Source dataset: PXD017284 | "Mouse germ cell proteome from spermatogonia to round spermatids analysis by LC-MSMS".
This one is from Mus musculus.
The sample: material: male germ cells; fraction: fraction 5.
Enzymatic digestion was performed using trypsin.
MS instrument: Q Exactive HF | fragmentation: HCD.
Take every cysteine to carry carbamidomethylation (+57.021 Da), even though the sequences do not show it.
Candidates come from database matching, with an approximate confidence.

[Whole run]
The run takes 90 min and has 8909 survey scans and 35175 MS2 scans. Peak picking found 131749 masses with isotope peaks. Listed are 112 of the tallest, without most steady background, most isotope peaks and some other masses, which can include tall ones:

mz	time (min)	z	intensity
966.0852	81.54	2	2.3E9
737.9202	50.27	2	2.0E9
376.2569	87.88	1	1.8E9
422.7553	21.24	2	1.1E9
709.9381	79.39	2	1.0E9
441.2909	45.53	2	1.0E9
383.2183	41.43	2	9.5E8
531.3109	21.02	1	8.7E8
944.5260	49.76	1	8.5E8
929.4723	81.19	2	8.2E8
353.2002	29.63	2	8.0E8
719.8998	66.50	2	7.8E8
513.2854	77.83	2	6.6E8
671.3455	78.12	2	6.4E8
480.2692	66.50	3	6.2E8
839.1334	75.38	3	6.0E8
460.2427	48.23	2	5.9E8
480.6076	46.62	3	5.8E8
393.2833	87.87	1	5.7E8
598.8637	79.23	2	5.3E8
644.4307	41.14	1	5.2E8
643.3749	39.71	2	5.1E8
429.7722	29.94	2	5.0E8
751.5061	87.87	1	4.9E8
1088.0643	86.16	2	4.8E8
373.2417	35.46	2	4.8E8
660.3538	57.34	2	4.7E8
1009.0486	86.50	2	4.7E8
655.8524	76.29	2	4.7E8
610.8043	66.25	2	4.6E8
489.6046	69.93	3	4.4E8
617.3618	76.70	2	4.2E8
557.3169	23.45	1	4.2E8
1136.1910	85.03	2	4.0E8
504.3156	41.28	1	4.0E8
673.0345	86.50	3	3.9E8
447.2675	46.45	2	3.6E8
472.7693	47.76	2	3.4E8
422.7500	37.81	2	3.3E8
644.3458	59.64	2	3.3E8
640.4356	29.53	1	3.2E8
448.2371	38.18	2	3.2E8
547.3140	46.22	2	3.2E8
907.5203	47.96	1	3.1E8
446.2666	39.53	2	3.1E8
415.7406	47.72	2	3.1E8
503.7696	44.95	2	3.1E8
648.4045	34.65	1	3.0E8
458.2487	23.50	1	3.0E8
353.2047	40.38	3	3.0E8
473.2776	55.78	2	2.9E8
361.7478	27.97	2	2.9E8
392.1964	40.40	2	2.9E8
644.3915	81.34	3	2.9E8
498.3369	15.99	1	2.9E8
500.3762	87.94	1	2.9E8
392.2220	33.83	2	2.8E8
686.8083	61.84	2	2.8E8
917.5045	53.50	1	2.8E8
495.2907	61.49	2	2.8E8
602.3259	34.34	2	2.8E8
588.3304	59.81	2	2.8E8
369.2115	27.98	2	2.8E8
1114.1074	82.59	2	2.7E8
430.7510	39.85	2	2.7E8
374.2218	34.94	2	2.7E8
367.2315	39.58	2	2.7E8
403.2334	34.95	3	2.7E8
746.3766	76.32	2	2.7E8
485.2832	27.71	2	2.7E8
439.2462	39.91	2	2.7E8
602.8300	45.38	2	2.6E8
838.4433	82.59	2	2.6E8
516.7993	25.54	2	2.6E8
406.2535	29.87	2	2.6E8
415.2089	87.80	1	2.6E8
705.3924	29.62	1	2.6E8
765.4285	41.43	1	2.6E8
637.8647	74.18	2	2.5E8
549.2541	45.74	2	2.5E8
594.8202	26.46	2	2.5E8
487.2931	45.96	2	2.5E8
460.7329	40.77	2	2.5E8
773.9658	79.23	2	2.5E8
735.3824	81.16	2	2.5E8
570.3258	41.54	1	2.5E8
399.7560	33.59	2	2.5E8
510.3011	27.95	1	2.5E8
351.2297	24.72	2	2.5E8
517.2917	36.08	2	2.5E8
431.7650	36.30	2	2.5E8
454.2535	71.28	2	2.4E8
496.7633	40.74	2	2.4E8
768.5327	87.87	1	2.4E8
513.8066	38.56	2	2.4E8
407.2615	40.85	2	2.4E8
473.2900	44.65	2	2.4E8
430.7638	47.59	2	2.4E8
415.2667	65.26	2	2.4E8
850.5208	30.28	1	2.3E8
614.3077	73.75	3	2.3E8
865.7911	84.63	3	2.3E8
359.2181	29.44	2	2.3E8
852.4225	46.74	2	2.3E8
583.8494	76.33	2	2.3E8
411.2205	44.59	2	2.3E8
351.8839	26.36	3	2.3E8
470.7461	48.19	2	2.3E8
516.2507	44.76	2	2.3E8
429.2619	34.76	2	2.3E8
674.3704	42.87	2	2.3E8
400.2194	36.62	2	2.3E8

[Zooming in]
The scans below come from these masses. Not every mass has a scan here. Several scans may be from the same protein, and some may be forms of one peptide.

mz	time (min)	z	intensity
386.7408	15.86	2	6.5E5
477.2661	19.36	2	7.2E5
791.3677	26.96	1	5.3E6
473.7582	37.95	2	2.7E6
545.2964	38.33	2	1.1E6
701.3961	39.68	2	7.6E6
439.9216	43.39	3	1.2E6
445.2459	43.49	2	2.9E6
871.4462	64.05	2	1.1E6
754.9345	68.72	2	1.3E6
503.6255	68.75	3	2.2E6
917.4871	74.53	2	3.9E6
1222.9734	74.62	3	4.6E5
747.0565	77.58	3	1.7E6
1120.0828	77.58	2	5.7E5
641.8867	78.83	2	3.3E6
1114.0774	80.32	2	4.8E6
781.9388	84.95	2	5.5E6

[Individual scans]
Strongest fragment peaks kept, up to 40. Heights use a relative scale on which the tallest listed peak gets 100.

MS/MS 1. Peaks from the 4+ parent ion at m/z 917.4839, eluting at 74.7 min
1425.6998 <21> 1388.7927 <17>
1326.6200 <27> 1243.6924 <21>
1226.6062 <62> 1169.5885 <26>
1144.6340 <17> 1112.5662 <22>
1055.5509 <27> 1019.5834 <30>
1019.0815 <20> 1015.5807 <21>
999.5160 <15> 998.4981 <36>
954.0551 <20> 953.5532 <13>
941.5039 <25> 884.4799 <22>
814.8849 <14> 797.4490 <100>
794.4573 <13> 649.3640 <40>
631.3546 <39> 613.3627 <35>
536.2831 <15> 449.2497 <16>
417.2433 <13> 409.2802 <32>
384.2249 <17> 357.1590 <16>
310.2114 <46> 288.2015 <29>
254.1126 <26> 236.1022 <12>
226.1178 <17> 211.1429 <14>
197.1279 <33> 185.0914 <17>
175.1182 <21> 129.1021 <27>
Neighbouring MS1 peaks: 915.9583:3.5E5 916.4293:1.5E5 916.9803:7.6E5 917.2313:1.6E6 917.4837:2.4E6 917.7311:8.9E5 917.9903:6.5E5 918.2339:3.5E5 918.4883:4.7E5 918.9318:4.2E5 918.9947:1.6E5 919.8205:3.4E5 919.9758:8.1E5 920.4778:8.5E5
Interpreted peaks: 175.1182 [y1 +R]; 288.2015 [y2 +L]; 417.2433 [y3 +E]; 613.3627 [y5 +PV]; 797.4490 [y7 +PS]; 884.4799 [y8 +S]; 941.5039 [y9 +G]; 1055.5509 [y11 +GG]; 1112.5662 [y12 +G]; 1169.5885 [y13 +G]; 1226.6062 [y14 +G]; 814.8849 [y18(2+)]; 449.2497 [b4]; 536.2831 [b5 +S]; 649.3640 [b6 +I]; 1015.5807 [b10]; 1144.6340 [b11 +E]; 1243.6924 [b12 +V]; 953.5532 [b19(2+)]; 1019.0815 [b20(2+) +M]; 631.3546 [b6-H2O]; 185.0914 [PS internal]; 197.1279 [PV internal]; 211.1429 [PL internal]; 226.1178 [PGA internal]; 310.2114 [IPV internal]; 357.1590 [PGAM internal]; 954.0551 [b19(2+) 13C]; 1019.5834 [b20(2+) 13C]
Candidates: {"TPLHSIPVAVEVKPVLPGAMPSSMGGGGGGSPSPVELR with an M+2 precursor": 0.99}

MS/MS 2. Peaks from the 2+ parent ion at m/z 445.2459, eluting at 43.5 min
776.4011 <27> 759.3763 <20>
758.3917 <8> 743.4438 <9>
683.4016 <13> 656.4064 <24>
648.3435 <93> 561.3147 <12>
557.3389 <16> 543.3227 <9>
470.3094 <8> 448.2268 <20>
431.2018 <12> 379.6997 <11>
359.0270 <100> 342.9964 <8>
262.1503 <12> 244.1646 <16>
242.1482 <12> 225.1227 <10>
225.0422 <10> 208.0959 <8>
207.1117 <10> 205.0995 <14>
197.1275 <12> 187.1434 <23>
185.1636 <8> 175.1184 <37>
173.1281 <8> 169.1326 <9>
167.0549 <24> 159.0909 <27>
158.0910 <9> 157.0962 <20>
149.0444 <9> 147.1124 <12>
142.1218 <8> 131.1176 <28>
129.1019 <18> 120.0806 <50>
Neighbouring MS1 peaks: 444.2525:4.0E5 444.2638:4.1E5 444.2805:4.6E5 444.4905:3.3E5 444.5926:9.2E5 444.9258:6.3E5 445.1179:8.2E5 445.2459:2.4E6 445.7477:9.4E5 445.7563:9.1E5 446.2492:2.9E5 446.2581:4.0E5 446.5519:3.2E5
Interpreted peaks: 175.1184 [y1 +R]; 262.1503 [y2 +S]; 448.2268 [y3 +W]; 561.3147 [y4 +I]; 648.3435 [y5 +S]; 776.4011 [y6 +Q]; 242.1482 [b2 +IQ]; 158.0910 [y1-NH3]; 431.2018 [y3-NH3]; 758.3917 [y6-H2O]; 759.3763 [y6-NH3]; 379.6997 [y6-H2O(2+)]; 225.1227 [b2-NH3]; 159.0909 [imm(W)]
Candidates: {"IQSIWSR": 0.99}

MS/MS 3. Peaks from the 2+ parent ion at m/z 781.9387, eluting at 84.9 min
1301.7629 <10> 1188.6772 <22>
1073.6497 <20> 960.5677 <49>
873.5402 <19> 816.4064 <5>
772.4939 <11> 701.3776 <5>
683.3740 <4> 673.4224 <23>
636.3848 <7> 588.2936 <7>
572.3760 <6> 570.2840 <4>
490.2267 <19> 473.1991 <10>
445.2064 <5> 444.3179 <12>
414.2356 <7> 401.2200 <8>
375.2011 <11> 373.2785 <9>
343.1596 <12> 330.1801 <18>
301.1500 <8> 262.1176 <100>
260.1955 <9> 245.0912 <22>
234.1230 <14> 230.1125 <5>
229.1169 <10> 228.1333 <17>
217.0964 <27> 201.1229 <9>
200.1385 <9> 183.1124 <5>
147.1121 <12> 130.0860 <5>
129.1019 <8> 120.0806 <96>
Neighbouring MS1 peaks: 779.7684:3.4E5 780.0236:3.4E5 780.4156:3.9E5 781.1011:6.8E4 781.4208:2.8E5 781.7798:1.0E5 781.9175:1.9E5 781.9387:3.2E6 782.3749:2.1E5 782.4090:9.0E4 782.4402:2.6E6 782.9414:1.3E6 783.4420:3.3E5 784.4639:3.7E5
Interpreted peaks: 147.1121 [y1 +K]; 260.1955 [y2 +L]; 373.2785 [y3 +L]; 444.3179 [y4 +A]; 572.3760 [y5 +Q]; 673.4224 [y6 +T]; 772.4939 [y7 +V]; 873.5402 [y8 +T]; 960.5677 [y9 +S]; 1073.6497 [y10 +L]; 1188.6772 [y11 +D]; 1301.7629 [y12 +L]; 262.1176 [b2 +FN]; 375.2011 [b3 +L]; 490.2267 [b4 +D]; 129.1019 [y1-H2O]; 130.0860 [y1-NH3]; 245.0912 [b2-NH3]; 473.1991 [b4-NH3]; 234.1230 [a2]; 183.1124 [LS-H2O internal]; 200.1385 [NL-CO internal]; 201.1229 [LS internal]; 228.1333 [NL internal]; 229.1169 [LD internal]; 230.1125 [TQ internal]; 301.1500 [TQA internal]; 343.1596 [NLD internal]; 414.2356 [TQAL internal]; 120.0806 [imm(F)]
Candidates: {"FNLDLSTVTQALLK": 0.99}

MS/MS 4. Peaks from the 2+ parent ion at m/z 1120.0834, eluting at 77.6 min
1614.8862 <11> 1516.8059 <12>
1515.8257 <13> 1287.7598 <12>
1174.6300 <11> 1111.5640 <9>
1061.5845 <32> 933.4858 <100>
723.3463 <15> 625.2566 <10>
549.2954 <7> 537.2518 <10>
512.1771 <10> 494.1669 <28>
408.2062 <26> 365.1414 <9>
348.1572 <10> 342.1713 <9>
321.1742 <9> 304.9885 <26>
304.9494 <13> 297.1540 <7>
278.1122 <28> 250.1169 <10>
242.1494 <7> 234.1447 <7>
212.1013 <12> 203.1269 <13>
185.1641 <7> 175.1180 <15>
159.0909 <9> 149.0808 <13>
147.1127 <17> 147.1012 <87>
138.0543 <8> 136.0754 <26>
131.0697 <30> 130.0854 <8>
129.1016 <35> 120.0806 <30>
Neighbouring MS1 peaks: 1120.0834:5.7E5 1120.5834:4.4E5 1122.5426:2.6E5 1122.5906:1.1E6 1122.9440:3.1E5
Interpreted peaks: 147.1127 [y1 +K]; 234.1447 [y2 +S]; 321.1742 [y3 +S]; 408.2062 [y4 +S]; 537.2518 [y5 +E]; 723.3463 [y7 +SV]; 933.4858 [y9 +PI]; 1061.5845 [y10 +K]; 1287.7598 [y12 +LL]; 1515.8257 [y14 +NN]; 1614.8862 [y15 +V]; 278.1122 [b2 +NY]; 365.1414 [b3 +S]; 512.1771 [b4 +M[Oxidation]]; 625.2566 [b5 +I]; 1516.8059 [b13]; 129.1016 [y1-H2O]; 130.0854 [y1-NH3]; 494.1669 [b4-H2O]; 250.1169 [a2]; 1111.5640 [precursor-NH3(2+)]; 348.1572 [SM[Oxidation]I internal]; 136.0754 [imm(Y)]
Candidates: {"NYSM[Oxidation]IVNNLLKPISVESSSK": 0.99}

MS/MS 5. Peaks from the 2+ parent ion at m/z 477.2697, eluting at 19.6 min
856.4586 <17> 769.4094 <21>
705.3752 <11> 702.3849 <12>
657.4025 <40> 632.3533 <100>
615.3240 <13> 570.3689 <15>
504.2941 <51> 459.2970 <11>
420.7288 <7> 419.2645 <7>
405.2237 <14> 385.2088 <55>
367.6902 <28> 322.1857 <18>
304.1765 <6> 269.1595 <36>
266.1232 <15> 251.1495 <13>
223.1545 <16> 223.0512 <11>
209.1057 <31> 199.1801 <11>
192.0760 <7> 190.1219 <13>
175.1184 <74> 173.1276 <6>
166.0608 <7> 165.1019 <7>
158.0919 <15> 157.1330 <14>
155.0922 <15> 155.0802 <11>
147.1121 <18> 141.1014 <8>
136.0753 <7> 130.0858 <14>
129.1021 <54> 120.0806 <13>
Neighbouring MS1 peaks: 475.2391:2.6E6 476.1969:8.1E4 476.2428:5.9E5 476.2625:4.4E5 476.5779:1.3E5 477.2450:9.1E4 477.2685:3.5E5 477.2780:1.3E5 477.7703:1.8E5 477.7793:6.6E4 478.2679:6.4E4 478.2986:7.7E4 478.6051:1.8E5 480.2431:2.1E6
Interpreted peaks: 175.1184 [y1 +R]; 405.2237 [y3 +MV]; 504.2941 [y4 +V]; 632.3533 [y5 +Q]; 769.4094 [y6 +H]; 385.2088 [y6(2+)]; 420.7288 [y7(2+) +A]; 322.1857 [b3 +LAH]; 158.0919 [y1-NH3]; 615.3240 [y5-NH3]; 304.1765 [b3-H2O]; 157.1330 [a2]; 266.1232 [HQ internal]
Candidates: {"LAHQVMVR": 0.99}

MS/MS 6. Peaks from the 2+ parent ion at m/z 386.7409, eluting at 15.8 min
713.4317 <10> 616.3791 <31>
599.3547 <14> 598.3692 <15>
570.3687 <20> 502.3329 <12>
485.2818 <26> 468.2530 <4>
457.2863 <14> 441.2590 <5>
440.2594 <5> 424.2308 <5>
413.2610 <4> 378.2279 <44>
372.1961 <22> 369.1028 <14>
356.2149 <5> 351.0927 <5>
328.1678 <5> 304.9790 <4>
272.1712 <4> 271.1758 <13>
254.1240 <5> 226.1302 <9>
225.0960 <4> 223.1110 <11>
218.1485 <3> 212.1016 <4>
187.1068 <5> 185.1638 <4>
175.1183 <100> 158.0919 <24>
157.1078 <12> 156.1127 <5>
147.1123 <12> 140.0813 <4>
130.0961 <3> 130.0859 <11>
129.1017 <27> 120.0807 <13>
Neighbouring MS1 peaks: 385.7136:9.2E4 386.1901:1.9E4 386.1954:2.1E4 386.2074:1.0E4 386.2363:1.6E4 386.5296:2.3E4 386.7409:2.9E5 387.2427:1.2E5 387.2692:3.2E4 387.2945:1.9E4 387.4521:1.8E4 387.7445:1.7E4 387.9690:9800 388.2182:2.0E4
Interpreted peaks: 175.1183 [y1 +R]; 502.3329 [y4 +TLL]; 616.3791 [y6 +GG]; 372.1961 [b4]; 485.2818 [b5 +L]; 598.3692 [b6 +L]; 157.1078 [y1-H2O]; 158.0919 [y1-NH3]; 271.1758 [y2-NH3]; 599.3547 [y6-NH3]; 254.1240 [b3-NH3]; 468.2530 [b5-NH3]; 457.2863 [a5]; 570.3687 [a6]; 378.2279 [precursor-NH3(2+)]
Candidates: {"RGGTLLR": 0.98}

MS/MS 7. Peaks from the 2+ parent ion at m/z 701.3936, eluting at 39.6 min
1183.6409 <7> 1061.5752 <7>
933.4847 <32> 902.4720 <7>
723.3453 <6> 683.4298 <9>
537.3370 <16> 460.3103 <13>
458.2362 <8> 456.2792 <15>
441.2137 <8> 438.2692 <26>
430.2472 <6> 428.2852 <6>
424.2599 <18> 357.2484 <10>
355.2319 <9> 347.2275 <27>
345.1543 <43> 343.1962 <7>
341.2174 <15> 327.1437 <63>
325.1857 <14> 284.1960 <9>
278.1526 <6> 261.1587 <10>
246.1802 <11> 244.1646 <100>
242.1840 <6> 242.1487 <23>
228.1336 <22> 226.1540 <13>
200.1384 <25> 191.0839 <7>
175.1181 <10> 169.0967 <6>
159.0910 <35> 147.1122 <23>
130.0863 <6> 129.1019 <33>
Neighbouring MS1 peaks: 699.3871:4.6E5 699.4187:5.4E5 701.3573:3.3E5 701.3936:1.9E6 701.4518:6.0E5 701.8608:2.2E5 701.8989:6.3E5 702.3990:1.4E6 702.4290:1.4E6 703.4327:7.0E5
Compared with scan 4, this peptide measures about 837.38 Da lighter. The peaks in common include scan 4's y1, y7, y9 and y10.
Interpreted peaks: 147.1122 [y1 +K]; 723.3453 [y7]; 933.4847 [y9 +PI]; 1061.5752 [y10 +K]; 228.1336 [b2 +NL]; 341.2174 [b3 +L]; 129.1019 [y1-H2O]; 130.0863 [y1-NH3]; 458.2362 [y9-H2O(2+)]; 200.1384 [a2]
Candidates: {"NLLKPISVESSSK": 0.75}

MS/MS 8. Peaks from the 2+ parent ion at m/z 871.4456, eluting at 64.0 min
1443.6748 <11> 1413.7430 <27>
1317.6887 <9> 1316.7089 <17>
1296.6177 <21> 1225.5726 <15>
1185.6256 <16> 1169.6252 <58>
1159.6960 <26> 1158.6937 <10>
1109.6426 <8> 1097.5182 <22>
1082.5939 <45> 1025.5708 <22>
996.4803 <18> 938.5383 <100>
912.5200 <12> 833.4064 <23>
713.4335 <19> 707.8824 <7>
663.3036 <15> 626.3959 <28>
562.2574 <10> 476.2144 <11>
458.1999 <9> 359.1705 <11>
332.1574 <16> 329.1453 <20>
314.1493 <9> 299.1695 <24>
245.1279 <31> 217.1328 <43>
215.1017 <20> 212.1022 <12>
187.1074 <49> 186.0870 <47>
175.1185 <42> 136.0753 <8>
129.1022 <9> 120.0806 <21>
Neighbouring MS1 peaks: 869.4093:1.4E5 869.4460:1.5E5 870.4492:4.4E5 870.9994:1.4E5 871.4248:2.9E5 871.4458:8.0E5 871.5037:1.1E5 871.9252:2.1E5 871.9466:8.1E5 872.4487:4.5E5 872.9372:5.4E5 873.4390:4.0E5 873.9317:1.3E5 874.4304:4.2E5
Interpreted peaks: 175.1185 [y1 +R]; 626.3959 [y5]; 713.4335 [y6 +S]; 938.5383 [y8 +PQ]; 1025.5708 [y9 +S]; 1082.5939 [y10 +G]; 1169.6252 [y11 +S]; 1413.7430 [y13 +PF]; 215.1017 [b2 +DV]; 329.1453 [b3 +N]; 187.1074 [a2]; 212.1022 [NP internal]; 217.1328 [PF-CO internal]; 245.1279 [PF internal]; 314.1493 [PFS-H2O internal]; 332.1574 [PFS internal]; 359.1705 [NPF internal]; 476.2144 [PFSGS internal]; 120.0806 [imm(F)]
Candidates: {"DVNPFSGSPQSPQLIR": 0.99}

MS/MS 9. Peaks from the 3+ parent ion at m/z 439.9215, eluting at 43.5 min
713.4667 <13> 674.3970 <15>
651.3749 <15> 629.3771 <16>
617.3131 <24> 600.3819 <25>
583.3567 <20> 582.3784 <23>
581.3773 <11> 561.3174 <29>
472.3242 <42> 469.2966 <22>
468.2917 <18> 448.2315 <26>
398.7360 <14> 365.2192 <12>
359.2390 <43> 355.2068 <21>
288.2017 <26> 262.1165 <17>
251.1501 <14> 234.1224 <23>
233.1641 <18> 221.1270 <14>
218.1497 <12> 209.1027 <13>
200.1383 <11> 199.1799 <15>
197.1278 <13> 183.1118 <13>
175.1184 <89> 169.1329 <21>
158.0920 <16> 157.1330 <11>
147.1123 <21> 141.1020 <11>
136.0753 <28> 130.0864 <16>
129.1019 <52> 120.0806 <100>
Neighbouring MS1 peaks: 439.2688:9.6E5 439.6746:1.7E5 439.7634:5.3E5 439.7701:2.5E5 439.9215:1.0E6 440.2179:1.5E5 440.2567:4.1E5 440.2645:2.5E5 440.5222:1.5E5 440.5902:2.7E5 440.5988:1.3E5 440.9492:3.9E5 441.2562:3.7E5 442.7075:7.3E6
Interpreted peaks: 175.1184 [y1 +R]; 448.2315 [y3 +LC]; 561.3174 [y4 +I]; 674.3970 [y5 +I]; 158.0920 [y1-NH3]
Candidates: {"VKTDTVIILCR": 0.70}

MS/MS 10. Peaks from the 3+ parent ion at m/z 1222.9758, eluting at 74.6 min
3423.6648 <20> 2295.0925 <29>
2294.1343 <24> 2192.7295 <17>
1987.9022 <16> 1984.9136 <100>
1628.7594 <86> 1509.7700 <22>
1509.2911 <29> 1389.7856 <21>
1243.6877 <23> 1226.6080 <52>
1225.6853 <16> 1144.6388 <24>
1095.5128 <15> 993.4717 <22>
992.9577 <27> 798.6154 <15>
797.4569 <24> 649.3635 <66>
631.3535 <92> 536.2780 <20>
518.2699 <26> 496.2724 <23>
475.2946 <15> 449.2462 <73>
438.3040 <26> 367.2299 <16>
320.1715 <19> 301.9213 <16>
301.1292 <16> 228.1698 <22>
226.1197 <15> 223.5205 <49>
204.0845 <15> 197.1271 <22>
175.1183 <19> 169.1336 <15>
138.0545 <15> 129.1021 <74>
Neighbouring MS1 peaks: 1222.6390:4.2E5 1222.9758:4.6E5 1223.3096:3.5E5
Interpreted peaks: 175.1183 [y1 +R]; 797.4569 [y7]; 1226.6080 [y14]; 1628.7594 [y18]; 1984.9136 [y22]; 992.9577 [y22(2+)]; 2294.1343 [y25 +PVL]; 449.2462 [b4]; 536.2780 [b5 +S]; 649.3635 [b6 +I]; 1144.6388 [b11]; 1243.6877 [b12 +V]; 518.2699 [b5-H2O]; 631.3535 [b6-H2O]; 1225.6853 [b12-H2O]; 169.1336 [PV-CO internal]; 197.1271 [PV internal]; 226.1197 [PGA internal]; 228.1698 [VK internal]; 367.2299 [PVAV internal]; 438.3040 [KPVL internal]; 496.2724 [PVAVE internal]
Candidates: {"TPLHSIPVAVEVKPVLPGAMPSSMGGGGGGSPSPVELR with an M+2 precursor": 0.90}

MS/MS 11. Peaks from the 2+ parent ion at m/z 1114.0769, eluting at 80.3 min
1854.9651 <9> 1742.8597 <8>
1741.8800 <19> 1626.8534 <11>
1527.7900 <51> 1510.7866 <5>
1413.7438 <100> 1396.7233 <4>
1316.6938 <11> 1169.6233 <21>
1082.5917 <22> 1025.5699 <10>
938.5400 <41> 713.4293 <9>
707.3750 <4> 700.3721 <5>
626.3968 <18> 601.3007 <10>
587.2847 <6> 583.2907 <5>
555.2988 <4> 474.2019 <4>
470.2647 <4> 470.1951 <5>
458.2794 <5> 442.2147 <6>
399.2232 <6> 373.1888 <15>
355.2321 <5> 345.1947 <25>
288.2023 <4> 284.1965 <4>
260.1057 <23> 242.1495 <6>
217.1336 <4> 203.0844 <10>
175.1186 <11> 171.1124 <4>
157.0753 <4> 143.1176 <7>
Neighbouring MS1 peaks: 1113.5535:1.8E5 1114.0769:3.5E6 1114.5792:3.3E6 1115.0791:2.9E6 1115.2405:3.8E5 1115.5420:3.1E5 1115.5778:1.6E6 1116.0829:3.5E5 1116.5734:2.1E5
Compared with scan 8, the neutral mass is about 485.26 Da heavier. The peaks in common include scan 8's y1, y5, y6, y8, y9, y10, y11 and y13. Moved by the same mass: that scan's b2 to 700.3721 (b7 here).
Interpreted peaks: 175.1186 [y1 +R]; 288.2023 [y2 +I]; 626.3968 [y5 +PQL]; 713.4293 [y6 +S]; 938.5400 [y8 +PQ]; 1025.5699 [y9 +S]; 1082.5917 [y10 +G]; 1169.6233 [y11 +S]; 1316.6938 [y12 +F]; 1413.7438 [y13 +P]; 707.3750 [y13(2+)]; 1527.7900 [y14 +N]; 1626.8534 [y15 +V]; 1741.8800 [y16 +D]; 1854.9651 [y17 +L]; 203.0844 [b2 +MA]; 260.1057 [b3 +G]; 373.1888 [b4 +I]; 601.3007 [b6 +LD]; 700.3721 [b7 +V]; 1396.7233 [y13-NH3]; 583.2907 [b6-H2O]; 345.1947 [a4]; 143.1176 [GI-CO internal]; 171.1124 [GI internal]; 242.1495 [QL internal]; 284.1965 [GIL internal]; 355.2321 [QLI internal]; 399.2232 [GILD internal]
Candidates: {"MAGILDVNPFSGSPQSPQLIR": 0.99}

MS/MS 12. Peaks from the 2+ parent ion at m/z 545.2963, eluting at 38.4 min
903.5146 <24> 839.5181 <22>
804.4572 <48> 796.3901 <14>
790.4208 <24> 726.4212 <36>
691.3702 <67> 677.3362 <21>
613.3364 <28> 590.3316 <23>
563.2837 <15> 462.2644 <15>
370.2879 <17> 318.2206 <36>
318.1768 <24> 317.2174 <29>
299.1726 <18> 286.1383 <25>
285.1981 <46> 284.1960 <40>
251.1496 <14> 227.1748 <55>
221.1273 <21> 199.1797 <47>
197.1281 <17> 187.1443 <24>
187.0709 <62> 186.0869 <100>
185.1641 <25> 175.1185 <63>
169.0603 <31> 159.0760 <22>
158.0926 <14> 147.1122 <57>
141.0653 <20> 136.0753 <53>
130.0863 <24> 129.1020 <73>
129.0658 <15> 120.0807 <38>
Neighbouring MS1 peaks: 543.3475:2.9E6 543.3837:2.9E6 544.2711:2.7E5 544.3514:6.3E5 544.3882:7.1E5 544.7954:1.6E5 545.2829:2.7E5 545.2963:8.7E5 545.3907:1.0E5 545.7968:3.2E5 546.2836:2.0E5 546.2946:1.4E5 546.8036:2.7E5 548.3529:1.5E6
Interpreted peaks: 175.1185 [y1 +R]; 462.2644 [y4 +LSS]; 590.3316 [y5 +Q]; 691.3702 [y6 +T]; 804.4572 [y7 +L]; 903.5146 [y8 +V]; 187.0709 [b2 +GE]; 286.1383 [b3 +V]; 158.0926 [y1-NH3]; 169.0603 [b2-H2O]; 159.0760 [a2]
Candidates: {"GEVLTQLSSR": 0.99}

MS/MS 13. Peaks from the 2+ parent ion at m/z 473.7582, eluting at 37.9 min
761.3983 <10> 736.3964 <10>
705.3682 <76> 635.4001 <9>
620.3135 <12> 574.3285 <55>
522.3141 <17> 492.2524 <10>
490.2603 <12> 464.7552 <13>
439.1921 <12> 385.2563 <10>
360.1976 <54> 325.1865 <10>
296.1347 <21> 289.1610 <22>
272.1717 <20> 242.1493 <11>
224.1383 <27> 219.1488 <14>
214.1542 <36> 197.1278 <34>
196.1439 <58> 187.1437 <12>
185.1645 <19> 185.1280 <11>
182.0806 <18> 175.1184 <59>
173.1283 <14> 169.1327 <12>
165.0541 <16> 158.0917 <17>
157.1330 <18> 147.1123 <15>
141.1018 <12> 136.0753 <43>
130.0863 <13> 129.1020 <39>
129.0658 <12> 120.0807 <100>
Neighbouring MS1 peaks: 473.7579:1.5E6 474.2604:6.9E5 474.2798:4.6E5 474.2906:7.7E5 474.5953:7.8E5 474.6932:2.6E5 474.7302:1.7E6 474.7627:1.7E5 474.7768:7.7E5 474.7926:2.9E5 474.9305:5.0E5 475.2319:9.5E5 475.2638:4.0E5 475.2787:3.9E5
Interpreted peaks: 175.1184 [y1 +R]; 289.1610 [y3 +GG]; 360.1976 [y4 +A]; 574.3285 [y6 +TL]; 705.3682 [y7 +M]; 242.1493 [b2 +QL]; 158.0917 [y1-NH3]; 224.1383 [b2-H2O]; 214.1542 [a2]; 464.7552 [precursor-H2O(2+)]
Candidates: {"QLMTLAGGR": 0.99}

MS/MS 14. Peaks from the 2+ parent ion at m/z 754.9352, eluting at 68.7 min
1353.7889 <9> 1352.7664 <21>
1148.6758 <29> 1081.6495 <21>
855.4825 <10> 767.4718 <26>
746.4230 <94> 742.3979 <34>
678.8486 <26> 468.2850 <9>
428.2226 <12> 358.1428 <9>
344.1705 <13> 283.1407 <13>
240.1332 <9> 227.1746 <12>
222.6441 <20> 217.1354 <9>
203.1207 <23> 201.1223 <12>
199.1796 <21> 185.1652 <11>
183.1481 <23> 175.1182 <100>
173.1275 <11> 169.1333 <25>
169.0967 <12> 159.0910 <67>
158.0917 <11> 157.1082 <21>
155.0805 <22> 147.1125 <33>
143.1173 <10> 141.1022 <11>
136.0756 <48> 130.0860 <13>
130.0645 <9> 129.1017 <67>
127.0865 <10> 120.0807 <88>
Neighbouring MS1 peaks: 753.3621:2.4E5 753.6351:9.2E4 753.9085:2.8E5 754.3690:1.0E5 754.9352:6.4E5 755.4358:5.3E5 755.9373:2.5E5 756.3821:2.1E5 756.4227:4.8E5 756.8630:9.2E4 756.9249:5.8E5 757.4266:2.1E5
Interpreted peaks: 175.1182 [y1 +R]; 742.3979 [y7]; 855.4825 [y8 +L]; 1081.6495 [y10 +LL]; 1352.7664 [y13 +AAE]; 428.2226 [b4]; 767.4718 [b7 +LLL]; 468.2850 [b9(2+) +PA]; 1148.6758 [b12 +AAA]; 157.1082 [y1-H2O]; 158.0917 [y1-NH3]; 344.1705 [y2-NH3]; 746.4230 [precursor-NH3(2+)]; 141.1022 [PA-CO internal]; 169.0967 [PA internal]; 199.1796 [LL-CO internal]; 227.1746 [LL internal]; 240.1332 [PAA internal]; 159.0910 [imm(W)]
Candidates: {"RAAELLLPAAAAWR": 0.99}

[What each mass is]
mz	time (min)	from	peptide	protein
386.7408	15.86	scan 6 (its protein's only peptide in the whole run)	RGGTLLR	Amdhd2 (rests on one peptide)
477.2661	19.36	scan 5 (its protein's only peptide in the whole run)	LAHQVMVR	Tmem53 (rests on one peptide)
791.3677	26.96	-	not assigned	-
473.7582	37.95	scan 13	QLMTLAGGR	Hdac5
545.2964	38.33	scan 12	GEVLTQLSSR	Cul1
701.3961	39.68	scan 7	NLLKPISVESSSK (uncertain)	Cacybp, if the peptide is right
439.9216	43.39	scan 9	VKTDTVIILCR (uncertain)	Cacybp, if the peptide is right
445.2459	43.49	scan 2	IQSIWSR	Hdac5 (or a close relative)
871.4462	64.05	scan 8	DVNPFSGSPQSPQLIR	Ndc1
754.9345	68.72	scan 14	RAAELLLPAAAAWR	QNG1
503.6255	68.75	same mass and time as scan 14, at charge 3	RAAELLLPAAAAWR	QNG1
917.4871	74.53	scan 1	TPLHSIPVAVEVKPVLPGAMPSSMGGGGGGSPSPVELR with an M+2 precursor	Hdac5
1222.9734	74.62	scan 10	TPLHSIPVAVEVKPVLPGAMPSSMGGGGGGSPSPVELR with an M+2 precursor	Hdac5
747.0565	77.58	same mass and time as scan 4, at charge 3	NYSM[Oxidation]IVNNLLKPISVESSSK	Cacybp
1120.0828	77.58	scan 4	NYSM[Oxidation]IVNNLLKPISVESSSK	Cacybp
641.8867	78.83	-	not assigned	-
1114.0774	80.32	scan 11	MAGILDVNPFSGSPQSPQLIR	Ndc1
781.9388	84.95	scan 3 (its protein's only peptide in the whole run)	FNLDLSTVTQALLK	Terf2ip (rests on one peptide)

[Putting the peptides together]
- Scans 1, 2, 10 and 13: 3 peptides of Histone deacetylase 5 (Hdac5, Q9Z2V6). These scans cover residues 23-60, 702-708 and 980-988 of its 1113 residues. 1 of the peptides could also come from a close relative.
- Scans 8 and 11: 2 peptides of Nucleoporin NDC1 (Ndc1, Q8VCB1). These scans cover residues 458-478 of its 673 residues.